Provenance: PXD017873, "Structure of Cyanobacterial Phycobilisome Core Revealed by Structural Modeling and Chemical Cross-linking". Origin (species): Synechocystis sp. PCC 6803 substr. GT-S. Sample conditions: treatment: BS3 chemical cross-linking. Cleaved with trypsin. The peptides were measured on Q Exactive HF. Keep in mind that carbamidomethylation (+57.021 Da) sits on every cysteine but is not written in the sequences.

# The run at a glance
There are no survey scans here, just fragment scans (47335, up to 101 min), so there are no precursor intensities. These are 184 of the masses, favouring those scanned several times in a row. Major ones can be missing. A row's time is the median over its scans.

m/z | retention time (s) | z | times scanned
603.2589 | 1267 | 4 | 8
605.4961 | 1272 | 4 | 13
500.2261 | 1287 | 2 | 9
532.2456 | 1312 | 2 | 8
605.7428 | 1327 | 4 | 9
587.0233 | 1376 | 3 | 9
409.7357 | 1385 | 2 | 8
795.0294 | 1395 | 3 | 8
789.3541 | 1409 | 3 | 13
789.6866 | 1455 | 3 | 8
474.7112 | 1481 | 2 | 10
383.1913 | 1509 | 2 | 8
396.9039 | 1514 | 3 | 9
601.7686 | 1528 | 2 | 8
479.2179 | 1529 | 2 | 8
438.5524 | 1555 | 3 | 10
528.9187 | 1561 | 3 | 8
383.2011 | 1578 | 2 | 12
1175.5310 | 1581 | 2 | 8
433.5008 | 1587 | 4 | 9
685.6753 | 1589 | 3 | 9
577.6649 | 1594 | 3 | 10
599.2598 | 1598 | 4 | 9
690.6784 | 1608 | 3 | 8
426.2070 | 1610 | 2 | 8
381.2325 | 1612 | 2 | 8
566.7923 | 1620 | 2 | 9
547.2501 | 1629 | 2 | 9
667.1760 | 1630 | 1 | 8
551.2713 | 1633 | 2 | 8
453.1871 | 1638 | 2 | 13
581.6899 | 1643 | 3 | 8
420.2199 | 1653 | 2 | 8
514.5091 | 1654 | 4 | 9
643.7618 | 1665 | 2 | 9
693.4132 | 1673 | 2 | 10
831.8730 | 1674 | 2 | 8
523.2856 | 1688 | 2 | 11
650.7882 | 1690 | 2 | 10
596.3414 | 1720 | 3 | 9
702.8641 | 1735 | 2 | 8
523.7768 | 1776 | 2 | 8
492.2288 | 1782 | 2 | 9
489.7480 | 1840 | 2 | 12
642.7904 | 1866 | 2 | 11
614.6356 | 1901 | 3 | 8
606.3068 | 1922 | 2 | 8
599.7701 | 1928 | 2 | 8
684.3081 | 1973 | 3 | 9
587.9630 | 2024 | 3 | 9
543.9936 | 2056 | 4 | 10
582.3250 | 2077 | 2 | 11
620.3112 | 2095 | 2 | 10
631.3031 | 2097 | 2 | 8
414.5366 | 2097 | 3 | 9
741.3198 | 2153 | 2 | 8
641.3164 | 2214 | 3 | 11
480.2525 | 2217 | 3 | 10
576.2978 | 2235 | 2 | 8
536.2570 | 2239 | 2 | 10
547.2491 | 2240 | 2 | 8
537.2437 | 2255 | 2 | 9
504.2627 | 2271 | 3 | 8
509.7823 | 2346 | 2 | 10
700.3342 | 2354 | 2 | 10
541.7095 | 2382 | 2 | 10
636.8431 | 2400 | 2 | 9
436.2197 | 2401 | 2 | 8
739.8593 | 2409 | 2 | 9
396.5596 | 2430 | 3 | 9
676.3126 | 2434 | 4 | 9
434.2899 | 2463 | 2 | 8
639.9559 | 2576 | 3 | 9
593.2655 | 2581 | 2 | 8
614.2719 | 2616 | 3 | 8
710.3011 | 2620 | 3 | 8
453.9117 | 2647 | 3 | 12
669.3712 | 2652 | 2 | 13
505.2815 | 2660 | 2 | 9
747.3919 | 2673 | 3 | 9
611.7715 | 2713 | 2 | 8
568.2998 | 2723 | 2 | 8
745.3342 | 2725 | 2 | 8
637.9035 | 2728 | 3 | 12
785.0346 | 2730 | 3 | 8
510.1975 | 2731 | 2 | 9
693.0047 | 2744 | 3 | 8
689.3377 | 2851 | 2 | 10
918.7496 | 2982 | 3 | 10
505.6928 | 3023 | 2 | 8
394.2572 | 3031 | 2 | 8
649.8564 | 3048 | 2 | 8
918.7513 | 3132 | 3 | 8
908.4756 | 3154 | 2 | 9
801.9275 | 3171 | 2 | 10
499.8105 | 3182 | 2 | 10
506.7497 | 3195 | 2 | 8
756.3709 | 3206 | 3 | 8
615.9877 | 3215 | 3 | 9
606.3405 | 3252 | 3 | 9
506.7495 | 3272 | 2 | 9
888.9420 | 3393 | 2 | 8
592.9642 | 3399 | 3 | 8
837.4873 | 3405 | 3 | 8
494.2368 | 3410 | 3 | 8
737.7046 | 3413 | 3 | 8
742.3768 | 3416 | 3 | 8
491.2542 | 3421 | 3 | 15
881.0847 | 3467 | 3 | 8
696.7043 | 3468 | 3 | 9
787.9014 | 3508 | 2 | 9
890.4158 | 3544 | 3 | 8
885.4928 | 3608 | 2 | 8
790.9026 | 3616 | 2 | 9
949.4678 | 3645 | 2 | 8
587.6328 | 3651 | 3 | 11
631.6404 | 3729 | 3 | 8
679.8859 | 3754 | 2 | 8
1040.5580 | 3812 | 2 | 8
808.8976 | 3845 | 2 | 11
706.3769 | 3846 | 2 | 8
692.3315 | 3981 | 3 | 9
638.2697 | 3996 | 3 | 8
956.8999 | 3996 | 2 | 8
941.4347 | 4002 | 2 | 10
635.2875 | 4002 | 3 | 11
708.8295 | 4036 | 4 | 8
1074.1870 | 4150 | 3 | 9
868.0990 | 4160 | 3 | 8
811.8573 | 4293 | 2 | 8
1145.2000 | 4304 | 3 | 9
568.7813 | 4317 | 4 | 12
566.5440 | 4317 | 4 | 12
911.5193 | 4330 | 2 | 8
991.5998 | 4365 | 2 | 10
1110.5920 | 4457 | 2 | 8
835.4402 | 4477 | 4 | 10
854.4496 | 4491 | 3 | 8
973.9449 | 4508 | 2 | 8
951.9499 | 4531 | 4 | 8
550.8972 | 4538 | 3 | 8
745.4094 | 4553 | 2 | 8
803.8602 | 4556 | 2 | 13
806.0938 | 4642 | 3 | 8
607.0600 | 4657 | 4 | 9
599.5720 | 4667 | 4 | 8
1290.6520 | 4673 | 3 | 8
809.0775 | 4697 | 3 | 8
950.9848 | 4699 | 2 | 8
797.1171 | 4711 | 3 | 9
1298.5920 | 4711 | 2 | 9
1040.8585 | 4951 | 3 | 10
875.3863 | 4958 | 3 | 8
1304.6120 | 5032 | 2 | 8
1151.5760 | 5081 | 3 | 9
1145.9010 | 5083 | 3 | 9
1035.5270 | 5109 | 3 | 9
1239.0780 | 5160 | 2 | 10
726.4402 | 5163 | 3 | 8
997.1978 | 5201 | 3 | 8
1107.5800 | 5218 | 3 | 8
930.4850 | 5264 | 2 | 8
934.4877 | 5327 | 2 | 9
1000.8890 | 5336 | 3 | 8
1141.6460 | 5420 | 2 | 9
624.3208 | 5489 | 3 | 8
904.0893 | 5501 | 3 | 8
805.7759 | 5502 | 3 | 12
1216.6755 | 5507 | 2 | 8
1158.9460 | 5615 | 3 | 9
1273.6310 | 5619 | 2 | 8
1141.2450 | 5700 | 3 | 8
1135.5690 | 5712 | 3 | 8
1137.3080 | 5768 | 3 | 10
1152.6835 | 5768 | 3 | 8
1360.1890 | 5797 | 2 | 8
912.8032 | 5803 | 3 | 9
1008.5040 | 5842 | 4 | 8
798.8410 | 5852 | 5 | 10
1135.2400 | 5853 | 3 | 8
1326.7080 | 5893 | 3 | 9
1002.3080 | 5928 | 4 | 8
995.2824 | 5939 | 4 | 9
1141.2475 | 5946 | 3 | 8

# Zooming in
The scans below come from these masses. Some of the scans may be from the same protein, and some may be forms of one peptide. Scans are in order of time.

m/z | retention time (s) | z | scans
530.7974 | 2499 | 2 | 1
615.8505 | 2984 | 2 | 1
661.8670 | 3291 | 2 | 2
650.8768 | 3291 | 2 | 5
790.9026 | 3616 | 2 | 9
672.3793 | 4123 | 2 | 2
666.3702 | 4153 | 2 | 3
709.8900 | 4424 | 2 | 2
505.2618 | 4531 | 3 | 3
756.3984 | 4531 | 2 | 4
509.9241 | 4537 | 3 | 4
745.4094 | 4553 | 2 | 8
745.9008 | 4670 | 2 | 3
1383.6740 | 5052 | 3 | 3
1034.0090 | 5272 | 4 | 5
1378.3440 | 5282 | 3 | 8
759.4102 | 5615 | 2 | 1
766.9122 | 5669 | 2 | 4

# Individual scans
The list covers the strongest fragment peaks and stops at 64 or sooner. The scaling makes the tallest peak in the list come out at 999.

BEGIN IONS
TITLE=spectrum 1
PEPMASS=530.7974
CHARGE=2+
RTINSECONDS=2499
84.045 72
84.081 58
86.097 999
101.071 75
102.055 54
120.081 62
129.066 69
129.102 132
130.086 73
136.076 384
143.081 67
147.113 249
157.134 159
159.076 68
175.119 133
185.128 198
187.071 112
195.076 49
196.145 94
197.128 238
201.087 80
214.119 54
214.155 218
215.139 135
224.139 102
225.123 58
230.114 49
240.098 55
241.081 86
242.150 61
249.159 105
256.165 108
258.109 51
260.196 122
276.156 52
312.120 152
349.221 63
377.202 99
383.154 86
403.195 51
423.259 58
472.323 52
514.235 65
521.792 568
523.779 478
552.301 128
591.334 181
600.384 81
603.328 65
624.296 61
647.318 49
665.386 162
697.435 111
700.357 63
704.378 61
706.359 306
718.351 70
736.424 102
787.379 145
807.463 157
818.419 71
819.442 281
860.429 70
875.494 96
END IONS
Assigned peaks: y1 at 147.11, y2 at 276.16, y3 at 377.20, y5 at 591.33, y6 at 706.36, y7 at 819.44, b2 at 242.15, y1-H2O at 129.10, y1-NH3 at 130.09, b2-H2O at 224.14, b2-NH3 at 225.12, a1 at 101.07, a2 at 214.16, prec-H2O²⁺ at 521.79, immonium E-H2O at 84.05, immonium K-NH3 at 84.08, immonium L/I at 86.10, immonium E at 102.06
Sequence: QIIDTLTEK (confidence 99%)
Protein: ATP synthase subunit alpha (atpA, P27179)

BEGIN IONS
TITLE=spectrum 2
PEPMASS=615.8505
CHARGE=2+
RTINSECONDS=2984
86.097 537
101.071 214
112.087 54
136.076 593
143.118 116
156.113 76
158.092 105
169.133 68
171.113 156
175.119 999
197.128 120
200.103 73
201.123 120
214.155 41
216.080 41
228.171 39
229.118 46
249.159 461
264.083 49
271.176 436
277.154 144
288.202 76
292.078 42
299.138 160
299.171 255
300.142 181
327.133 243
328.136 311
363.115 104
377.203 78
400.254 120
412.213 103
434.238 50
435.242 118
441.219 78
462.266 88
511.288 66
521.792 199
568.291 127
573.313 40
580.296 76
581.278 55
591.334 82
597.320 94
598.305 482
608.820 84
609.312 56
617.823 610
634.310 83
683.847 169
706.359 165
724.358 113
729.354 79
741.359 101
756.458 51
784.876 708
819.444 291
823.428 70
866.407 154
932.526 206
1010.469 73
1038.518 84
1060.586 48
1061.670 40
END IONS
Against scan 1, this peptide measures about 170.11 Da heavier. Recurring here: that scan's y3, y5, y6 and y7.
Assigned peaks: y3 at 377.20, y5 at 591.33, y6 at 706.36, y7 at 819.44, y8 at 932.53, y9 at 1060.59, b2 at 171.11, b3 at 299.17, y9-H2O²⁺ at 521.79, a2 at 143.12, a3 at 271.18, immonium L/I at 86.10, immonium Q at 101.07
Sequence: VAQIIDTLTEK (confidence 99%)
Protein: ATP synthase subunit alpha (atpA, P27179)

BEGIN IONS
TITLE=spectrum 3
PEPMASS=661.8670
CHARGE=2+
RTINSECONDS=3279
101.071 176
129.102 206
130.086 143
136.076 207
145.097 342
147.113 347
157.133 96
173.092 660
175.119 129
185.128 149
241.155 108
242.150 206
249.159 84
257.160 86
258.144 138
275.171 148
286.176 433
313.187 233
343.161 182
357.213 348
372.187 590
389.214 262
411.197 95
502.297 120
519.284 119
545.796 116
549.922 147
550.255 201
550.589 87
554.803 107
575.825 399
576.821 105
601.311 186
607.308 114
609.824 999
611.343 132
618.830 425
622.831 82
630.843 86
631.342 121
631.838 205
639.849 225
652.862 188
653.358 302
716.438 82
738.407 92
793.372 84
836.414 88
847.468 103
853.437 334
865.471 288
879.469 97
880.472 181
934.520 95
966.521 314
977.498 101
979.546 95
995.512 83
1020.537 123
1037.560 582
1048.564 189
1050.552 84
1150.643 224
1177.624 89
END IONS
Assigned peaks: y1 at 147.11, y2 at 275.17, y3 at 389.21, y4 at 502.30, y7 at 853.44, y8 at 966.52, y9 at 1037.56, y9²⁺ at 519.28, y10 at 1150.64, y10²⁺ at 575.83, y11²⁺ at 611.34, b2 at 173.09, b3 at 286.18, b4 at 357.21, b6 at 607.31, b9 at 934.52, b10 at 1048.56, y1-H2O at 129.10, y1-NH3 at 130.09, y2-H2O at 257.16, y2-NH3 at 258.14, y3-NH3 at 372.19, y7-NH3 at 836.41, y9-NH3 at 1020.54, a2 at 145.10, prec-H2O²⁺ at 652.86, prec-NH3²⁺ at 653.36, int(AI-CO) at 157.13, int(AI) at 185.13, immonium Q at 101.07
Sequence: TAIAIDTIINQK, carrying a sodium ion in place of a proton (+21.982 Da) at an undetermined site (confidence 90%)
Protein: ATP synthase subunit alpha (atpA, P27179)

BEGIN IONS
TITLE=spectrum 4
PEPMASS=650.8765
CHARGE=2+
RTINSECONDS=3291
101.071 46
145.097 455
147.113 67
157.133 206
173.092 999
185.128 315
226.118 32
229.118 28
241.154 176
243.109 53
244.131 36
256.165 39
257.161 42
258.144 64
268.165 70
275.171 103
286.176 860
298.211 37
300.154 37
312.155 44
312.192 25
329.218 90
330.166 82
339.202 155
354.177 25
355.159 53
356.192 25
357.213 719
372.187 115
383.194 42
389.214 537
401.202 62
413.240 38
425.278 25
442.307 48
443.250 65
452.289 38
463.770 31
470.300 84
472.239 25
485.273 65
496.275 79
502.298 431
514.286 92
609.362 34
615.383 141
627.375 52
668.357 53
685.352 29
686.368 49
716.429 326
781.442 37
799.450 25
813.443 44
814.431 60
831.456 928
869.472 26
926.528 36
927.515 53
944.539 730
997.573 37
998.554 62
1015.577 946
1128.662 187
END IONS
Against scan 3, this peptide measures about 21.98 Da lighter. Shared peaks include scan 3's b2, b3, b4, y1, y2, y3 and y4. Shifted by that mass: scan 3's y7 to 831.46, y8 to 944.54, y9 to 1015.58, y10 to 1128.66.
Assigned peaks: y1 at 147.11, y2 at 275.17, y3 at 389.21, y4 at 502.30, y5 at 615.38, y6 at 716.43, y7 at 831.46, y8 at 944.54, y9 at 1015.58, y10 at 1128.66, b2 at 173.09, b3 at 286.18, b4 at 357.21, b5 at 470.30, b7 at 686.37, b8 at 799.45, y2-H2O at 257.16, y2-NH3 at 258.14, y3-NH3 at 372.19, y4-NH3 at 485.27, y7-H2O at 813.44, y7-NH3 at 814.43, y8-H2O at 926.53, y8-NH3 at 927.52, y8-H2O²⁺ at 463.77, y9-H2O at 997.57, y9-NH3 at 998.55, b3-H2O at 268.17, b4-H2O at 339.20, b5-H2O at 452.29, b7-H2O at 668.36, b8-H2O at 781.44, a2 at 145.10, a4 at 329.22, int(AI-CO) at 157.13, int(AI) at 185.13, int(ID) at 229.12, int(NQ) at 243.11, int(AIA) at 256.17, int(IAI) at 298.21, int(AID) at 300.15, int(IDT-H2O) at 312.16, int(IDT) at 330.17, int(INQ) at 356.19, int(AIDT) at 401.20, int(IAID) at 413.24, int(IDTI) at 443.25, immonium Q at 101.07
Sequence: TAIAIDTIINQK (confidence 99%)
Protein: ATP synthase subunit alpha (atpA, P27179)

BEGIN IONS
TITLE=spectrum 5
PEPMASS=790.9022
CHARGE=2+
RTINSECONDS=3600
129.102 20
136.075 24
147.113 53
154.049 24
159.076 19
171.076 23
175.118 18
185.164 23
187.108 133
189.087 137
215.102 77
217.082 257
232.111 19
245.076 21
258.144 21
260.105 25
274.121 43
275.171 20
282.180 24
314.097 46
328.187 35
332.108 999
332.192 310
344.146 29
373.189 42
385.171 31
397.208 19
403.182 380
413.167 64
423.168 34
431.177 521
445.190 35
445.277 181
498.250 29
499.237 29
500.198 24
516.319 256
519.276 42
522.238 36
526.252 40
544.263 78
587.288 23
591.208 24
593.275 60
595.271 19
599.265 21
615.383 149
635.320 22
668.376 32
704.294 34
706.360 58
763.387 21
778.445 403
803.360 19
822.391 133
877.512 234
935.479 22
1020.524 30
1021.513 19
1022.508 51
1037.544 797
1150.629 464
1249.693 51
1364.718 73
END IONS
Assigned peaks: y1 at 147.11, y2 at 275.17, y3 at 332.19, y4 at 445.28, y5 at 516.32, y6 at 615.38, y7 at 778.45, y8 at 877.51, y9 at 1037.54, y9²⁺ at 519.28, y10 at 1150.63, y11 at 1249.69, y12 at 1364.72, b2 at 217.08, b3 at 332.11, b4 at 431.18, b5 at 544.26, b6 at 704.29, b7 at 803.36, y1-H2O at 129.10, y2-NH3 at 258.14, y9-NH3 at 1020.52, b3-H2O at 314.10, b4-H2O at 413.17, b5-H2O at 526.25, a2 at 189.09, a4 at 403.18, int(DV-CO) at 187.11, int(DV) at 215.10, int(CV-CO) at 232.11, int(ED) at 245.08, int(CV) at 260.11, int(IC) at 274.12, int(DVI) at 328.19, int(EDV) at 344.15, int(VIC) at 373.19, int(CVY) at 423.17, int(CVYV) at 522.24, immonium Y at 136.08
Sequence: SEDVICVYVAIGQK (confidence 99%)
Protein: ATP synthase subunit alpha (atpA, P27179)

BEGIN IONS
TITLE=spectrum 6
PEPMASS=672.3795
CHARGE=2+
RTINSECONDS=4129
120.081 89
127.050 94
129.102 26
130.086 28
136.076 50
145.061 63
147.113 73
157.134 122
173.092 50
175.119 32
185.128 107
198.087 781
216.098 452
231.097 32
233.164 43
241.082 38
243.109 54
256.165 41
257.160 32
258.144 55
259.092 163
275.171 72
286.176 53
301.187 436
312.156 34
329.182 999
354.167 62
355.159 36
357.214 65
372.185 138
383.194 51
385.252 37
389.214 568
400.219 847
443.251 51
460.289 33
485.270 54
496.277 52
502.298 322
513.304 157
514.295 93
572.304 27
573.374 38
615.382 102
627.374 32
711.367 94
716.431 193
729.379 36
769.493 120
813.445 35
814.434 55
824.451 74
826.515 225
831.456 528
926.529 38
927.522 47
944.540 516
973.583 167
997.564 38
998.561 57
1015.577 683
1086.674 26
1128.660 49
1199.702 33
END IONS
Relative to scan 4, this peptide measures about 43.01 Da heavier. Shared peaks include scan 4's y3, y4, y5, y6, y7, y8, y9 and y10. Moved by the same mass: that scan's b2 to 216.10, b3 to 329.18, b4 to 400.22, b5 to 513.30, b7 to 729.38.
Assigned peaks: y1 at 147.11, y2 at 275.17, y3 at 389.21, y4 at 502.30, y5 at 615.38, y6 at 716.43, y7 at 831.46, y8 at 944.54, y9 at 1015.58, y10 at 1128.66, y11 at 1199.70, b1 at 145.06, b2 at 216.10, b3 at 329.18, b4 at 400.22, b5 at 513.30, b7 at 729.38, y1-H2O at 129.10, y1-NH3 at 130.09, y2-H2O at 257.16, y2-NH3 at 258.14, y3-NH3 at 372.19, y4-NH3 at 485.27, y7-H2O at 813.45, y7-NH3 at 814.43, y8-H2O at 926.53, y8-NH3 at 927.52, y9-H2O at 997.56, b2-H2O at 198.09, b7-H2O at 711.37, b8-H2O at 824.45, a3 at 301.19, int(AI-CO) at 157.13, int(AI) at 185.13, int(NQ) at 243.11, int(AIA) at 256.17, int(IDTI) at 443.25
Sequence: [+43.0058]-TAIAIDTIINQK (confidence 90%)
Protein: ATP synthase subunit alpha (atpA, P27179)

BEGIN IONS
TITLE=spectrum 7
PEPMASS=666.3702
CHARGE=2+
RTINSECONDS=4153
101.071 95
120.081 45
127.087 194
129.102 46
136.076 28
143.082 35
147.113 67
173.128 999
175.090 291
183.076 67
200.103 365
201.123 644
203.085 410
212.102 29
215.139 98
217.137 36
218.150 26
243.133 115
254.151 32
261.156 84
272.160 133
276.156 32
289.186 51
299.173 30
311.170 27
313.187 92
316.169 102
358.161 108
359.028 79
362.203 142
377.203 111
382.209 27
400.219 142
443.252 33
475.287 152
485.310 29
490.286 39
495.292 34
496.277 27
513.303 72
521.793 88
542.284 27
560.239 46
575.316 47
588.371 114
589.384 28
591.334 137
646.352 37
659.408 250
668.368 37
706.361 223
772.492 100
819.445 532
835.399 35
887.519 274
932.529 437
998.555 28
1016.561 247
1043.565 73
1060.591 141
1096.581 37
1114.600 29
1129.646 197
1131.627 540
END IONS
Relative to scan 2, this peptide measures about 101.04 Da heavier. The peaks in common include scan 2's y3, y5, y6, y7, y8 and y9. Moved by the same mass: scan 2's b2 to 272.16 (b3 here), b3 to 400.22 (b4 here).
Assigned peaks: y1 at 147.11, y2 at 276.16, y3 at 377.20, y4 at 490.29, y5 at 591.33, y6 at 706.36, y7 at 819.45, y8 at 932.53, y9 at 1060.59, y10 at 1131.63, b2 at 201.12, b3 at 272.16, b4 at 400.22, b5 at 513.30, y1-H2O at 129.10, y9-NH3 at 1043.57, y9-H2O²⁺ at 521.79, y10-NH3 at 1114.60, b3-H2O at 254.15, b4-H2O at 382.21, b5-H2O at 495.29, b5-NH3 at 496.28, a2 at 173.13, a5 at 485.31, int(AQ) at 200.10, int(TL) at 215.14, int(VAQ) at 299.17, int(AQI) at 313.19, int(IIDT) at 443.25, immonium Q at 101.07
Sequence: TVAQIIDTLTEK (confidence 90%)
Protein: ATP synthase subunit alpha (atpA, P27179)

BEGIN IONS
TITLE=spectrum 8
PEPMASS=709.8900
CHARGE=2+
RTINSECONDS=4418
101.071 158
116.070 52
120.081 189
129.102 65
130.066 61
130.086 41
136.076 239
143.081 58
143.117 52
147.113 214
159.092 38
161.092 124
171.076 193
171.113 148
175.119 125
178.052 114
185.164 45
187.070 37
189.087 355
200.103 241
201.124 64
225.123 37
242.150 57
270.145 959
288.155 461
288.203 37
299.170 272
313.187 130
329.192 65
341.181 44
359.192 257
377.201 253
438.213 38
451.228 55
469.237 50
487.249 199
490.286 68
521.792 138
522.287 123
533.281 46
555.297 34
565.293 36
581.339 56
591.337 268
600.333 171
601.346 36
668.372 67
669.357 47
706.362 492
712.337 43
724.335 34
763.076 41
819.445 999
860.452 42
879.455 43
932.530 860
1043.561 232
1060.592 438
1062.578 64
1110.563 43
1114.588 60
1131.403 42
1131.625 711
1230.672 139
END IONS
Relative to scan 7, the neutral mass is about 87.04 Da heavier. Shared peaks include that scan's y3, y4, y5, y6, y7, y8, y9 and y10. Shifted by that mass: scan 7's b2 to 288.16 (b3 here), b3 to 359.19 (b4 here), b4 to 487.25 (b5 here), b5 to 600.33 (b6 here).
Assigned peaks: y1 at 147.11, y3 at 377.20, y4 at 490.29, y5 at 591.34, y6 at 706.36, y7 at 819.45, y8 at 932.53, y9 at 1060.59, y10 at 1131.63, b2 at 189.09, b3 at 288.16, b4 at 359.19, b5 at 487.25, b6 at 600.33, y1-H2O at 129.10, y1-NH3 at 130.09, y9-NH3 at 1043.56, y9-H2O²⁺ at 521.79, y9-NH3²⁺ at 522.29, y10-NH3 at 1114.59, b2-H2O at 171.08, b3-H2O at 270.15, b4-H2O at 341.18, b5-H2O at 469.24, a2 at 161.09, int(VA-CO) at 143.12, int(VA) at 171.11, int(AQ) at 200.10, int(TV) at 201.12, int(QI) at 242.15, int(VAQ) at 299.17, int(AQI) at 313.19, immonium Q at 101.07
Sequence: STVAQIIDTLTEK (confidence 99%)
Protein: ATP synthase subunit alpha (atpA, P27179)

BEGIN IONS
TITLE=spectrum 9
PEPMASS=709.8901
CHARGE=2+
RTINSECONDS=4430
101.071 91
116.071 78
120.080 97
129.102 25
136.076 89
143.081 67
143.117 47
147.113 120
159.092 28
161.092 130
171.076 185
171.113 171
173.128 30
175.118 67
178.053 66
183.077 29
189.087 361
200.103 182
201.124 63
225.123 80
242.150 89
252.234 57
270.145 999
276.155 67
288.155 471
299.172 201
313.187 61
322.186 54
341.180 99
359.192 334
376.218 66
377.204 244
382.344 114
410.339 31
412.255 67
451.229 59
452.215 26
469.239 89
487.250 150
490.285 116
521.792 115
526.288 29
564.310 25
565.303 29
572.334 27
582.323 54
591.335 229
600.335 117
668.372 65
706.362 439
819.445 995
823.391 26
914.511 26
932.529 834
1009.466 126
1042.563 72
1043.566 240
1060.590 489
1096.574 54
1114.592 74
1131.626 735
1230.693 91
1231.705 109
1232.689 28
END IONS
Same precursor as scan 8 and at about the same time. Shared peaks include that scan's y3, y4, y5, y6, y7, y8, y9 and y10.
Assigned peaks: y1 at 147.11, y2 at 276.16, y3 at 377.20, y4 at 490.29, y5 at 591.34, y6 at 706.36, y7 at 819.45, y8 at 932.53, y9 at 1060.59, y10 at 1131.63, y11 at 1230.69, b2 at 189.09, b3 at 288.16, b4 at 359.19, b5 at 487.25, b6 at 600.34, y1-H2O at 129.10, y8-H2O at 914.51, y9-NH3 at 1043.57, y9-H2O²⁺ at 521.79, y10-NH3 at 1114.59, b2-H2O at 171.08, b3-H2O at 270.15, b4-H2O at 341.18, b5-H2O at 469.24, b6-H2O at 582.32, a2 at 161.09, int(VA-CO) at 143.12, int(VA) at 171.11, int(TV-CO) at 173.13, int(AQ) at 200.10, int(TV) at 201.12, int(QI) at 242.15, int(VAQ) at 299.17, int(AQI) at 313.19, int(VAQI) at 412.26, immonium Q at 101.07, y11 M+1 at 1231.71
Sequence: STVAQIIDTLTEK (confidence 99%)
Protein: ATP synthase subunit alpha (atpA, P27179)

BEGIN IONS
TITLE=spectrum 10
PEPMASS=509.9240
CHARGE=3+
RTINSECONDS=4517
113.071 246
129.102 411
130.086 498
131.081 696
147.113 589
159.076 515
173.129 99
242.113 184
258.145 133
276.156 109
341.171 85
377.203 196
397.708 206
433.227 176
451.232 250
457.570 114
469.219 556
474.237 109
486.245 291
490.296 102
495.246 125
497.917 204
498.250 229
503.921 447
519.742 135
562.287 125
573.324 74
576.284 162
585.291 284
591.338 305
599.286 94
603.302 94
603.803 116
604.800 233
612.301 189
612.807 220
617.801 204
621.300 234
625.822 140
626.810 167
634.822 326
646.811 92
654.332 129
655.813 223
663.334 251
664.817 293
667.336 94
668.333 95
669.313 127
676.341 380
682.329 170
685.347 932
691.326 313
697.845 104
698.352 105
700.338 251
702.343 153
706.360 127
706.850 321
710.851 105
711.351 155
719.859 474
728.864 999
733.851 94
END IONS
Relative to scan 9, the neutral mass is about 108.98 Da heavier. Shared peaks include that scan's y1, y2, y3 and y5.
Assigned peaks: y1 at 147.11, y2 at 276.16, y3 at 377.20, y5 at 591.34, y10²⁺ at 585.29, y11²⁺ at 634.82, y12²⁺ at 685.35, y13²⁺ at 728.86, y13³⁺ at 486.25, b2 at 159.08, y1-H2O at 129.10, y1-NH3 at 130.09, y2-H2O at 258.15, y5-H2O at 573.32, y10-H2O²⁺ at 576.28, y11-H2O²⁺ at 625.82, y12-H2O²⁺ at 676.34, y13-H2O²⁺ at 719.86, b3-H2O at 242.11, a2 at 131.08, prec-H2O³⁺ at 503.92
Sequence: ASTVAQIIDTLTEK with a calcium ion in place of two protons (+37.947 Da); the site is not settled (confidence 90%)
Protein: ATP synthase subunit alpha (atpA, P27179)

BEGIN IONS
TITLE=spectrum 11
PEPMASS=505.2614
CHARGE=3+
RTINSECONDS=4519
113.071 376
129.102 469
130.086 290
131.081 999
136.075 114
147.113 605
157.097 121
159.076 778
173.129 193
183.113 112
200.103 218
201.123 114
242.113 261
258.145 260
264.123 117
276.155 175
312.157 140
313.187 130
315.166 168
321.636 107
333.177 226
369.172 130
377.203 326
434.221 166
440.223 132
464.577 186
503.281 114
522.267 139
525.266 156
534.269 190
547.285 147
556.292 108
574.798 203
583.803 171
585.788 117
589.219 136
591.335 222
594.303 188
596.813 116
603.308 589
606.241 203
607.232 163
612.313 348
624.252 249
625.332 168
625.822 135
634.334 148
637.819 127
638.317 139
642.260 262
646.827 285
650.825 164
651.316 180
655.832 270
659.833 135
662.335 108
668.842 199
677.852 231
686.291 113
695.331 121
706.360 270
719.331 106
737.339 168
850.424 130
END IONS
Assigned peaks: no ion series assigned
Sequence: unidentified

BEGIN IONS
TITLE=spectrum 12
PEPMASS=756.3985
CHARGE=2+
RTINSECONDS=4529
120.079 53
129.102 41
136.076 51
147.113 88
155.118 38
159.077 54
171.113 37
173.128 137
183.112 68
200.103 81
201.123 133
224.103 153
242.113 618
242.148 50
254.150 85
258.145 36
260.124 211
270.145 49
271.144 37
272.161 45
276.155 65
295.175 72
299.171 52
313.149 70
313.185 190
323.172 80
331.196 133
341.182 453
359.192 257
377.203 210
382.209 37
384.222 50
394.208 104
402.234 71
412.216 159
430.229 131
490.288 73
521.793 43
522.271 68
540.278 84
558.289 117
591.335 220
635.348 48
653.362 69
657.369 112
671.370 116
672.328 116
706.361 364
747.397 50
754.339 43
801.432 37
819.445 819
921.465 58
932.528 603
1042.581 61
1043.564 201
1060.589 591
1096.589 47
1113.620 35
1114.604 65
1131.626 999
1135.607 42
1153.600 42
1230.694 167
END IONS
Against scan 10, the neutral mass is about 15.97 Da lighter. The peaks in common include that scan's b2, y1, y2, y3 and y5.
Assigned peaks: y1 at 147.11, y2 at 276.16, y3 at 377.20, y4 at 490.29, y5 at 591.34, y10 at 1153.60, b2 at 159.08, b3 at 260.12, b4 at 359.19, b5 at 430.23, b6 at 558.29, b7 at 671.37, b9 at 921.47, b11 at 1135.61, y1-H2O at 129.10, y2-H2O at 258.15, b3-H2O at 242.11, b4-H2O at 341.18, b5-H2O at 412.22, b6-H2O at 540.28, b7-H2O at 653.36, a4 at 331.20, a5 at 402.23, prec-H2O²⁺ at 747.40, int(TVA-H2O) at 254.15, int(TVA) at 272.16, int(VAQ) at 299.17, int(AQI) at 313.19
Sequence: ASTVAQIIDTLTEK with a sodium ion in place of a proton (+21.982 Da); the site is not settled (confidence 90%)
Protein: ATP synthase subunit alpha (atpA, P27179)

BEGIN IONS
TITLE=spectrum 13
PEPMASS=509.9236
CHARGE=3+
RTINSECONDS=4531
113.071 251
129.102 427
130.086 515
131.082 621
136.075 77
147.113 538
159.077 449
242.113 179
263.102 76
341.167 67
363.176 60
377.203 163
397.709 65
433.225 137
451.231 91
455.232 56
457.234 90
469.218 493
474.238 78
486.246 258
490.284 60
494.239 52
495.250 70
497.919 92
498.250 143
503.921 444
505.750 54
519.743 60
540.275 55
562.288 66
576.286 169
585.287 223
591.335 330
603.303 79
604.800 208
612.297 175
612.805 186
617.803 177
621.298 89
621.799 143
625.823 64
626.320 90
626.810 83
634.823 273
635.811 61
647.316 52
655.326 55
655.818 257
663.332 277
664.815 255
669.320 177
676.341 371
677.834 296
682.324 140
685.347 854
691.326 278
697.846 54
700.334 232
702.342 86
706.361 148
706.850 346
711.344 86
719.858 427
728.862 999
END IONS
The same precursor as scan 10 and at about the same time. The peaks in common include scan 10's y1, y3, y5, y10²⁺, y11²⁺, y12²⁺, y13²⁺ and y13³⁺.
Assigned peaks: y1 at 147.11, y3 at 377.20, y4 at 490.28, y5 at 591.34, y10²⁺ at 585.29, y11²⁺ at 634.82, y12²⁺ at 685.35, y12³⁺ at 457.23, y13²⁺ at 728.86, y13³⁺ at 486.25, b2 at 159.08, y1-H2O at 129.10, y1-NH3 at 130.09, y10-H2O²⁺ at 576.29, y11-H2O²⁺ at 625.82, y11-NH3²⁺ at 626.32, y12-H2O²⁺ at 676.34, y13-H2O²⁺ at 719.86, b3-H2O at 242.11, b6-H2O at 540.28, a2 at 131.08, prec-H2O³⁺ at 503.92
Sequence: ASTVAQIIDTLTEK and a calcium ion in place of two protons (+37.947 Da), position not fixed by the fragments (confidence 90%)
Protein: ATP synthase subunit alpha (atpA, P27179)

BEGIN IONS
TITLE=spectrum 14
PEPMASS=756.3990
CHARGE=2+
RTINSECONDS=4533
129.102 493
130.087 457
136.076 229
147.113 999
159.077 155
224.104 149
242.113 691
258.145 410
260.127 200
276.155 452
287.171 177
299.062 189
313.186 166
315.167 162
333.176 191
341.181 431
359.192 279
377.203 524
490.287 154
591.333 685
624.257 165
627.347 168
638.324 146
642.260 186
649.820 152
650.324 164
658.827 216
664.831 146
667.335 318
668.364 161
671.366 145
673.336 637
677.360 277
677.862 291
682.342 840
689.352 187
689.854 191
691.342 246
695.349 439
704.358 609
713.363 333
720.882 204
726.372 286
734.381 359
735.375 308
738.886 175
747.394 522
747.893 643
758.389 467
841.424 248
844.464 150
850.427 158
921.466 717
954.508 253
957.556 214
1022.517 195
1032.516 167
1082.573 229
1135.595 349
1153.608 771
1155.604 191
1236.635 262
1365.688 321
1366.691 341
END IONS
The same precursor as scan 12 and at about the same time. Shared peaks include that scan's b9, b11, y1, y2, y3, y4, y5 and y10.
Assigned peaks: y1 at 147.11, y2 at 276.16, y3 at 377.20, y4 at 490.29, y5 at 591.33, y7 at 841.42, y8 at 954.51, y9 at 1082.57, y10 at 1153.61, y12²⁺ at 677.36, y13²⁺ at 720.88, b2 at 159.08, b3 at 260.13, b4 at 359.19, b7 at 671.37, b9 at 921.47, b10 at 1022.52, b11 at 1135.60, b12 at 1236.64, b13 at 1365.69, y1-H2O at 129.10, y1-NH3 at 130.09, y2-H2O at 258.15, y12-H2O²⁺ at 668.36, b3-H2O at 242.11, b4-H2O at 341.18, prec-H2O²⁺ at 747.39, prec-NH3²⁺ at 747.89, int(AQI) at 313.19, y12²⁺ M+1 at 677.86, b13 M+1 at 1366.69
Sequence: ASTVAQIIDTLTEK with a sodium ion in place of a proton (+21.982 Da); the site is not settled (confidence 90%)
Protein: ATP synthase subunit alpha (atpA, P27179)

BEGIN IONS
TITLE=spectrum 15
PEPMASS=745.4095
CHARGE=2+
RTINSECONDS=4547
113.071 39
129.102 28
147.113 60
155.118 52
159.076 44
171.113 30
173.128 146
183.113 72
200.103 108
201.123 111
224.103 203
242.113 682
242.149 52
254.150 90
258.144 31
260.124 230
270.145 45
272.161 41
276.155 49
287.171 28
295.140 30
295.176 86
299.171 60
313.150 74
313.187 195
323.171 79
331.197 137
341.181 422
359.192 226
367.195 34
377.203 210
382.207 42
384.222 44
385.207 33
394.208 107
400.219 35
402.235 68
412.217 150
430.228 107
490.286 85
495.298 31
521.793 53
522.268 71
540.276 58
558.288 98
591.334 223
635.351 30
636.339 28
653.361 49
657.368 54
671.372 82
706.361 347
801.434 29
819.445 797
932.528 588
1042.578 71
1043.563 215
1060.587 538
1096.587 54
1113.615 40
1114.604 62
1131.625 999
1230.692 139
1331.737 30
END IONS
Against scan 12, the neutral mass is about 21.98 Da lighter. The peaks in common include that scan's b5, b6, b7, y1, y2, y3, y4 and y5. Shifted by that mass: scan 12's b11 to 1113.62, y10 to 1131.63.
Assigned peaks: y1 at 147.11, y2 at 276.16, y3 at 377.20, y4 at 490.29, y5 at 591.33, y6 at 706.36, y7 at 819.45, y8 at 932.53, y9 at 1060.59, y10 at 1131.63, y11 at 1230.69, y12 at 1331.74, b2 at 159.08, b3 at 260.12, b4 at 359.19, b5 at 430.23, b6 at 558.29, b7 at 671.37, b11 at 1113.62, y1-H2O at 129.10, y2-H2O at 258.14, y7-H2O at 801.43, y9-H2O at 1042.58, y9-NH3 at 1043.56, y9-H2O²⁺ at 521.79, y10-NH3 at 1114.60, y12-H2O²⁺ at 657.37, b3-H2O at 242.11, b4-H2O at 341.18, b5-H2O at 412.22, b6-H2O at 540.28, b7-H2O at 653.36, b11-NH3 at 1096.59, a4 at 331.20, a5 at 402.24, int(VA) at 171.11, int(TV-CO) at 173.13, int(TV-H2O) at 183.11, int(AQ) at 200.10, int(TV) at 201.12, int(QI) at 242.15, int(TVA-H2O) at 254.15, int(TVA) at 272.16, int(VAQ) at 299.17, int(AQI) at 313.19, int(TVAQ) at 400.22
Sequence: ASTVAQIIDTLTEK (confidence 99%)
Protein: ATP synthase subunit alpha (atpA, P27179)

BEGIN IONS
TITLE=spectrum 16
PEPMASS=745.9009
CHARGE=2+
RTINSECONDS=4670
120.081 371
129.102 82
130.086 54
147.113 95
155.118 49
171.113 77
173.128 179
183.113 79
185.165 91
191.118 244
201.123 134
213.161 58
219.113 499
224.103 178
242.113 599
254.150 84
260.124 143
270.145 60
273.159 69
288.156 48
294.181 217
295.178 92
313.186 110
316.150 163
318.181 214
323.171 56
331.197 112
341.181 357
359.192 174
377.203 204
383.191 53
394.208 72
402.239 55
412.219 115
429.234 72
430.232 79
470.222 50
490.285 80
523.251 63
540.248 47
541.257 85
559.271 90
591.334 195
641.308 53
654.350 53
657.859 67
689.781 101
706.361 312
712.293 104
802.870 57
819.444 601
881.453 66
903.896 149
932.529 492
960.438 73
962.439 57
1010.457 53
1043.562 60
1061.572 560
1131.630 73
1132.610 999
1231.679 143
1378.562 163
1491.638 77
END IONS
Compared with scan 15, the neutral mass is about 0.98 Da heavier. The peaks in common include scan 15's b5, y1, y3, y4, y5, y6, y7 and y8. Moved by the same mass: scan 15's b6 to 559.27, y9 to 1061.57, y10 to 1132.61, y11 to 1231.68.
Assigned peaks: y1 at 147.11, y3 at 377.20, y4 at 490.29, y5 at 591.33, y6 at 706.36, y7 at 819.44, y8 at 932.53, y9 at 1061.57, y10 at 1132.61, y11 at 1231.68, b3 at 260.12, b4 at 359.19, b5 at 430.23, b6 at 559.27, y1-H2O at 129.10, y1-NH3 at 130.09, y9-H2O at 1043.56, y12-H2O²⁺ at 657.86, b3-H2O at 242.11, b4-H2O at 341.18, b5-H2O at 412.22, b6-H2O at 541.26, b7-H2O at 654.35, a4 at 331.20, int(VA) at 171.11, int(TV-CO) at 173.13, int(TV-H2O) at 183.11, int(TV) at 201.12, int(STV-H2O) at 270.15, int(STV) at 288.16
Sequence: ASTVAQ[+0.9840]IIDTLTEK (confidence 99%)
Protein: ATP synthase subunit alpha (atpA, P27179)

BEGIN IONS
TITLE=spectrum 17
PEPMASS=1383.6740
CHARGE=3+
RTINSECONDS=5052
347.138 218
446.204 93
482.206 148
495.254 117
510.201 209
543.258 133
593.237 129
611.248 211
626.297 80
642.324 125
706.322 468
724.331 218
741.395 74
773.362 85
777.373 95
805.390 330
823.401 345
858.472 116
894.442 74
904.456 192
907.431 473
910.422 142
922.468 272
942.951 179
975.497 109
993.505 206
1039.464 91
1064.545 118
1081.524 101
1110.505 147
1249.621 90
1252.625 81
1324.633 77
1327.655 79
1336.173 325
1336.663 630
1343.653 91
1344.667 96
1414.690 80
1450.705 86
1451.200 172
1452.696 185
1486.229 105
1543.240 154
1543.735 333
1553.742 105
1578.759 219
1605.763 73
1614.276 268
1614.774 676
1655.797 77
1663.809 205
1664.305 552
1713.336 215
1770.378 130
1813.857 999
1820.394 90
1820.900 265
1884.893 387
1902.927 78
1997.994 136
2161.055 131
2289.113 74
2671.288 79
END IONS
Assigned peaks: y4 at 495.25, y5 at 626.30, y6 at 773.36, y7 at 910.42, y8 at 1039.46, y9 at 1110.51, y11 at 1324.63, y13 at 1452.70, y14 at 1553.74, y14²⁺ at 777.37, y16 at 1813.86, y16²⁺ at 907.43, y17 at 1884.89, y17²⁺ at 942.95, y18 at 1997.99, y19 at 2161.06, y20 at 2289.11, y24²⁺ at 1336.17, y26²⁺ at 1450.71, y27²⁺ at 1486.23, y28²⁺ at 1543.24, y29²⁺ at 1578.76, y30²⁺ at 1614.28, y31²⁺ at 1663.81, y32²⁺ at 1713.34, y34²⁺ at 1820.39, b4 at 347.14, b5 at 510.20, b6 at 611.25, b7 at 724.33, b8 at 823.40, b9 at 922.47, b10 at 993.51, b11 at 1064.55, b13 at 1249.62, y24-NH3²⁺ at 1327.66, y30-NH3²⁺ at 1605.76, b5-CH4SO at 446.20, b6-H2O at 593.24, b7-H2O at 706.32, b8-H2O at 805.39, b9-CH4SO at 858.47, b9-H2O at 904.46, b10-H2O at 975.50, b15-CH4SO at 1414.69, a5 at 482.21, y24²⁺ M+1 at 1336.66, y26²⁺ M+1 at 1451.20, y28²⁺ M+1 at 1543.74, y30²⁺ M+1 at 1614.77, y31²⁺ M+1 at 1664.31, y34²⁺ M+1 at 1820.90
Sequence: GAM[+15.9949]AYTIVVAANANDPATLQYLAPYTGATLAEHFMYQGK (confidence 99%)
Protein: ATP synthase subunit alpha (atpA, P27179)

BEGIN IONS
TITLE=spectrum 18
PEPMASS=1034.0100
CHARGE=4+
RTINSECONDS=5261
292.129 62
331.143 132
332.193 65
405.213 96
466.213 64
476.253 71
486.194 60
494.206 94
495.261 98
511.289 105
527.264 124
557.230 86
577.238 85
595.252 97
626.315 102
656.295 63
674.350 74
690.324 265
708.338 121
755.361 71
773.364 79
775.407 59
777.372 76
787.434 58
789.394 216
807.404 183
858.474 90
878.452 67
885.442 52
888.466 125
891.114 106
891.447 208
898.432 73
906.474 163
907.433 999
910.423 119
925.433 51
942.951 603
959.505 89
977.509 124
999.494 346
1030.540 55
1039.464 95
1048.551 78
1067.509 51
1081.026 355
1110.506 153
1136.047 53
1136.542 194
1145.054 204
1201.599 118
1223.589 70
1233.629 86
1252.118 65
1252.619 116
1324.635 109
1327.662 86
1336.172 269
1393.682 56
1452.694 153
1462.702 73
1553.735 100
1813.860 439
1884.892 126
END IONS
Against scan 17, this peptide measures about 15.99 Da lighter. The peaks in common include that scan's y13, y14, y14²⁺, y16, y16²⁺, y17, y17²⁺ and y24²⁺. Moved by the same mass: that scan's b4 to 331.14, b5 to 494.21, b6 to 595.25, b7 to 708.34, b8 to 807.40.
Assigned peaks: y3 at 332.19, y4 at 495.26, y6 at 773.36, y7 at 910.42, y8 at 1039.46, y9 at 1110.51, y10 at 1223.59, y11 at 1324.64, y13 at 1452.69, y14 at 1553.74, y14²⁺ at 777.37, y16 at 1813.86, y16²⁺ at 907.43, y17 at 1884.89, y17²⁺ at 942.95, y18²⁺ at 999.49, y19²⁺ at 1081.03, y20²⁺ at 1145.05, y21²⁺ at 1201.60, y22²⁺ at 1252.12, y24²⁺ at 1336.17, y24³⁺ at 891.11, y25²⁺ at 1393.68, b4 at 331.14, b5 at 494.21, b6 at 595.25, b7 at 708.34, b8 at 807.40, b9 at 906.47, b10 at 977.51, b11 at 1048.55, b13 at 1233.63, b15 at 1462.70, y16-H2O²⁺ at 898.43, y20-H2O²⁺ at 1136.05, y20-NH3²⁺ at 1136.54, y24-NH3²⁺ at 1327.66, b6-H2O at 577.24, b7-H2O at 690.32, b8-H2O at 789.39, b9-H2O at 888.47, b10-H2O at 959.51, b11-H2O at 1030.54, a5 at 466.21, int(QY) at 292.13, int(LQY) at 405.21, int(QYLA) at 476.25, int(PATLQ) at 511.29, int(PATLQY) at 674.35, y24³⁺ M+1 at 891.45, y22²⁺ M+1 at 1252.62
Sequence: GAMAYTIVVAANANDPATLQYLAPYTGATLAEHFMYQGK (confidence 99%)
Protein: ATP synthase subunit alpha (atpA, P27179)

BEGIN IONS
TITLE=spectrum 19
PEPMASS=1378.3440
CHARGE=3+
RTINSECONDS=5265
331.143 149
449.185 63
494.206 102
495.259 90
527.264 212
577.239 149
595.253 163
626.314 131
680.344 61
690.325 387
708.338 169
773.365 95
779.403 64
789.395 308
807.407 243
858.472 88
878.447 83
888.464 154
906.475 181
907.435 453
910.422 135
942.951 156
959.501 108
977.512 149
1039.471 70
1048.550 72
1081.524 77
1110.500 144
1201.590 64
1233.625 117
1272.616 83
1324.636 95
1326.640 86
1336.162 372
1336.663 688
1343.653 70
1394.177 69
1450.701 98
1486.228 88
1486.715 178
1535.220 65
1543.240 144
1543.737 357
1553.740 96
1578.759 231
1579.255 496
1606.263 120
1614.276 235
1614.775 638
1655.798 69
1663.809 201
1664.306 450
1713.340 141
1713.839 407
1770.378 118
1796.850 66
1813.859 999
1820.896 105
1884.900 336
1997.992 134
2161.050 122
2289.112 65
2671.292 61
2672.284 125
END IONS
Same neutral mass as scan 18, in a different charge state and at about the same time. Shared peaks include that scan's y11, y14, y16, y16²⁺, y17, y17²⁺, y21²⁺ and y24²⁺.
Assigned peaks: y4 at 495.26, y6 at 773.37, y7 at 910.42, y8 at 1039.47, y9 at 1110.50, y11 at 1324.64, y14 at 1553.74, y16 at 1813.86, y16²⁺ at 907.44, y17 at 1884.90, y17²⁺ at 942.95, y18 at 1997.99, y19 at 2161.05, y20 at 2289.11, y21²⁺ at 1201.59, y24²⁺ at 1336.16, y26²⁺ at 1450.70, y27²⁺ at 1486.23, y28²⁺ at 1543.24, y29²⁺ at 1578.76, y30²⁺ at 1614.28, y31²⁺ at 1663.81, y32²⁺ at 1713.34, b4 at 331.14, b5 at 494.21, b6 at 595.25, b7 at 708.34, b8 at 807.41, b9 at 906.48, b10 at 977.51, b11 at 1048.55, b13 at 1233.63, b6-H2O at 577.24, b7-H2O at 690.33, b8-H2O at 789.40, b9-H2O at 888.46, b10-H2O at 959.50, b18-H2O at 1713.84, a7 at 680.34, y24²⁺ M+1 at 1336.66, y28²⁺ M+1 at 1543.74, y29²⁺ M+1 at 1579.26, y30²⁺ M+1 at 1614.78, y31²⁺ M+1 at 1664.31
Sequence: GAMAYTIVVAANANDPATLQYLAPYTGATLAEHFMYQGK (confidence 99%)
Protein: ATP synthase subunit alpha (atpA, P27179)

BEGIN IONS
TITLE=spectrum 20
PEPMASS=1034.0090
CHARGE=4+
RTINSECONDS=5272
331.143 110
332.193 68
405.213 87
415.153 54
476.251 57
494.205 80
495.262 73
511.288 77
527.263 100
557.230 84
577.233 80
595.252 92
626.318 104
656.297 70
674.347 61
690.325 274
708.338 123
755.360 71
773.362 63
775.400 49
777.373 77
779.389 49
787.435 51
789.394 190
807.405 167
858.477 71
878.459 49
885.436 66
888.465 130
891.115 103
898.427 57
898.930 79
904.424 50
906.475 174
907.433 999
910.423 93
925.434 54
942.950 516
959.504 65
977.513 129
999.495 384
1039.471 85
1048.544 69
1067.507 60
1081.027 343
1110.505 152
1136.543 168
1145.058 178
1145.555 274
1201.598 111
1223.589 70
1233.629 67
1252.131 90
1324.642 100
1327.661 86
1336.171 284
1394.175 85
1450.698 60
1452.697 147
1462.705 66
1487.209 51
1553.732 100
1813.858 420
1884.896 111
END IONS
The same neutral mass as scan 19, at another charge and at about the same time. Shared peaks include that scan's y14, y16, y16²⁺, y17, y17²⁺, y21²⁺, y24²⁺ and y26²⁺.
Assigned peaks: y3 at 332.19, y4 at 495.26, y6 at 773.36, y7 at 910.42, y8 at 1039.47, y9 at 1110.51, y10 at 1223.59, y11 at 1324.64, y13 at 1452.70, y14 at 1553.73, y14²⁺ at 777.37, y16 at 1813.86, y16²⁺ at 907.43, y17 at 1884.90, y17²⁺ at 942.95, y18²⁺ at 999.50, y19²⁺ at 1081.03, y20²⁺ at 1145.06, y21²⁺ at 1201.60, y22²⁺ at 1252.13, y24²⁺ at 1336.17, y24³⁺ at 891.12, y26²⁺ at 1450.70, b4 at 331.14, b5 at 494.21, b6 at 595.25, b7 at 708.34, b8 at 807.41, b9 at 906.48, b10 at 977.51, b11 at 1048.54, b13 at 1233.63, b15 at 1462.71, y16-H2O²⁺ at 898.43, y16-NH3²⁺ at 898.93, y20-NH3²⁺ at 1136.54, y24-NH3²⁺ at 1327.66, b7-H2O at 690.33, b8-H2O at 789.39, b9-H2O at 888.47, b10-H2O at 959.50, b12-NH3 at 1145.56, int(LQY) at 405.21, int(QYLA) at 476.25, int(PATLQ) at 511.29, int(PATLQY) at 674.35
Sequence: GAMAYTIVVAANANDPATLQYLAPYTGATLAEHFMYQGK (confidence 99%)
Protein: ATP synthase subunit alpha (atpA, P27179)

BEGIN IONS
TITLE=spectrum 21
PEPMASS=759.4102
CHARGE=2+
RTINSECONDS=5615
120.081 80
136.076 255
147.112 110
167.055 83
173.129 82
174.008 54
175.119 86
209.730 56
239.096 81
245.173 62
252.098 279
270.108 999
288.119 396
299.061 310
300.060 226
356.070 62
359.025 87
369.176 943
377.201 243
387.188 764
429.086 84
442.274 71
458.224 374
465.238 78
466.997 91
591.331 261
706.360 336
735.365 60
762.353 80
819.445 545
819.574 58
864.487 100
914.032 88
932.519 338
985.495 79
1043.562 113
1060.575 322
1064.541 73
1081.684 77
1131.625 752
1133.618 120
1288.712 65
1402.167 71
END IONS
Compared with scan 15, this peptide measures about 28.00 Da heavier. The peaks in common include that scan's y1, y3, y5, y6, y7, y8, y9 and y10. Moved by the same mass: scan 15's b3 to 288.12, b4 to 387.19, b5 to 458.22.
Assigned peaks: y1 at 147.11, y3 at 377.20, y5 at 591.33, y6 at 706.36, y7 at 819.45, y8 at 932.52, y9 at 1060.58, y10 at 1131.63, b3 at 288.12, b4 at 387.19, b5 at 458.22, y9-NH3 at 1043.56, b3-H2O at 270.11, b4-H2O at 369.18
Sequence: [+27.9949]-ASTVAQIIDTLTEK (confidence 85%)
Protein: ATP synthase subunit alpha (atpA, P27179)

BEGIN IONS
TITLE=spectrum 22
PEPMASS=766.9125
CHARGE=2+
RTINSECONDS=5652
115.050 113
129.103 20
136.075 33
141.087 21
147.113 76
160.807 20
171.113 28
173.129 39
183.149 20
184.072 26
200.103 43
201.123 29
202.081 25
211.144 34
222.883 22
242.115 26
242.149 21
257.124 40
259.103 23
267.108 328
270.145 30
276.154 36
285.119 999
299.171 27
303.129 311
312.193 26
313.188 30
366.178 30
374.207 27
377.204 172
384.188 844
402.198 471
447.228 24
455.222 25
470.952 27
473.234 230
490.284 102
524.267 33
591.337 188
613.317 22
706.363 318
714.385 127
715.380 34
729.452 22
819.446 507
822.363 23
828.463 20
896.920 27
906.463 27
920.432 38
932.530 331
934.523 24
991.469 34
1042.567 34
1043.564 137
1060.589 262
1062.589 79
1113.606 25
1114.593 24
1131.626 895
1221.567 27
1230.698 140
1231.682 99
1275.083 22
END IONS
Relative to scan 15, the neutral mass is about 43.01 Da heavier. Recurring here: scan 15's y4, y5, y6, y7, y8, y9, y10 and y11. Shifted by that mass: that scan's b2 to 202.08, b3 to 303.13, b4 to 402.20, b5 to 473.23, b7 to 714.39.
Assigned peaks: y1 at 147.11, y2 at 276.15, y3 at 377.20, y4 at 490.28, y5 at 591.34, y6 at 706.36, y7 at 819.45, y8 at 932.53, y9 at 1060.59, y10 at 1131.63, y11 at 1230.70, b1 at 115.05, b2 at 202.08, b3 at 303.13, b4 at 402.20, b5 at 473.23, b7 at 714.39, y1-H2O at 129.10, y9-H2O at 1042.57, y9-NH3 at 1043.56, y10-H2O at 1113.61, y10-NH3 at 1114.59, b2-H2O at 184.07, b3-H2O at 285.12, b4-H2O at 384.19, b5-H2O at 455.22, int(VA) at 171.11, int(TV-CO) at 173.13, int(AQ) at 200.10, int(TV) at 201.12, int(QI) at 242.15, int(VAQ) at 299.17, int(AQI) at 313.19
Sequence: [+43.0058]-ASTVAQIIDTLTEK (confidence 90%)
Protein: ATP synthase subunit alpha (atpA, P27179)

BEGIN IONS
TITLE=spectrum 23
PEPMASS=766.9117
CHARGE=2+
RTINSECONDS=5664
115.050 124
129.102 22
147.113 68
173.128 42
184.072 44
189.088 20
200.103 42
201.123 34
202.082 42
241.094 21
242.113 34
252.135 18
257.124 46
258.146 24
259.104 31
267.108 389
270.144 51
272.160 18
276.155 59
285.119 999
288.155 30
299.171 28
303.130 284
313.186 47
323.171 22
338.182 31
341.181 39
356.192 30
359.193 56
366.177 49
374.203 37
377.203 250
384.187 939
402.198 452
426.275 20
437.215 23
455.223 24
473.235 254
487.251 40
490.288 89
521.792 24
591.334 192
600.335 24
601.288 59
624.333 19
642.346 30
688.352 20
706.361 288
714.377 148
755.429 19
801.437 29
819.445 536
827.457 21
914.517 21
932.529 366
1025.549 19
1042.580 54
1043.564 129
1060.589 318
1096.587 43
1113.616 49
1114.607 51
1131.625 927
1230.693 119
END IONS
The same precursor as scan 22 and at about the same time. Recurring here: scan 22's y4, y5, y6, y7, y8, y9, y10 and y11.
Assigned peaks: y1 at 147.11, y2 at 276.16, y3 at 377.20, y4 at 490.29, y5 at 591.33, y6 at 706.36, y7 at 819.45, y8 at 932.53, y9 at 1060.59, y10 at 1131.63, y11 at 1230.69, b1 at 115.05, b2 at 202.08, b3 at 303.13, b4 at 402.20, b5 at 473.24, b6 at 601.29, b7 at 714.38, b8 at 827.46, y1-H2O at 129.10, y2-H2O at 258.15, y3-H2O at 359.19, y6-H2O at 688.35, y7-H2O at 801.44, y8-H2O at 914.52, y9-H2O at 1042.58, y9-NH3 at 1043.56, y9-H2O²⁺ at 521.79, y10-H2O at 1113.62, y10-NH3 at 1114.61, b2-H2O at 184.07, b3-H2O at 285.12, b4-H2O at 384.19, b5-H2O at 455.22, a4 at 374.20, int(TV-CO) at 173.13, int(ST) at 189.09, int(AQ) at 200.10, int(TV) at 201.12, int(STV-H2O) at 270.14, int(TVA) at 272.16, int(STV) at 288.16, int(VAQ) at 299.17, int(AQI) at 313.19
Sequence: [+43.0058]-ASTVAQIIDTLTEK (confidence 90%)
Protein: ATP synthase subunit alpha (atpA, P27179)

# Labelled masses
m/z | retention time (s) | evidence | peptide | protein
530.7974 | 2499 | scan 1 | QIIDTLTEK | atpA
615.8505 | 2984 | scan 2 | VAQIIDTLTEK | atpA
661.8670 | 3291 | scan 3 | TAIAIDTIINQK with a sodium ion in place of a proton (+21.982 Da) (unlocalised) | atpA
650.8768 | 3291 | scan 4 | TAIAIDTIINQK | atpA
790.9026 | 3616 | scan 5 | SEDVICVYVAIGQK | atpA
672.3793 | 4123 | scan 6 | [+43.0058]-TAIAIDTIINQK | atpA
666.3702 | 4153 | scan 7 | TVAQIIDTLTEK | atpA
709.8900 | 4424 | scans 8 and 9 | STVAQIIDTLTEK | atpA
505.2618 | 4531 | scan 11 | unknown | -
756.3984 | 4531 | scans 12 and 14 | ASTVAQIIDTLTEK and a sodium ion in place of a proton (+21.982 Da), position not fixed by the fragments | atpA
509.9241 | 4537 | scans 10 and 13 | ASTVAQIIDTLTEK, carrying a calcium ion in place of two protons (+37.947 Da) at an undetermined site | atpA
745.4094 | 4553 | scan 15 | ASTVAQIIDTLTEK | atpA
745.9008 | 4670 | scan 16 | ASTVAQ[+0.9840]IIDTLTEK | atpA
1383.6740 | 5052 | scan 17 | GAM[+15.9949]AYTIVVAANANDPATLQYLAPYTGATLAEHFMYQGK | atpA
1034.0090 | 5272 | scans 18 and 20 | GAMAYTIVVAANANDPATLQYLAPYTGATLAEHFMYQGK | atpA
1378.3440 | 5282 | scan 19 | GAMAYTIVVAANANDPATLQYLAPYTGATLAEHFMYQGK | atpA
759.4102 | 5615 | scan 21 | [+27.9949]-ASTVAQIIDTLTEK | atpA
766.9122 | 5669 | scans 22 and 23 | [+43.0058]-ASTVAQIIDTLTEK | atpA

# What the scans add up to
- Scans 1, 2, 3, 4, 5, 6, 7, 8, 9, 10, 12, 13, 14, 15, 16, 17, 18, 19, 20, 21, 22 and 23: 8 peptides of ATP synthase subunit alpha (atpA, P27179). These scans cover residues 177-255 of its 503 residues.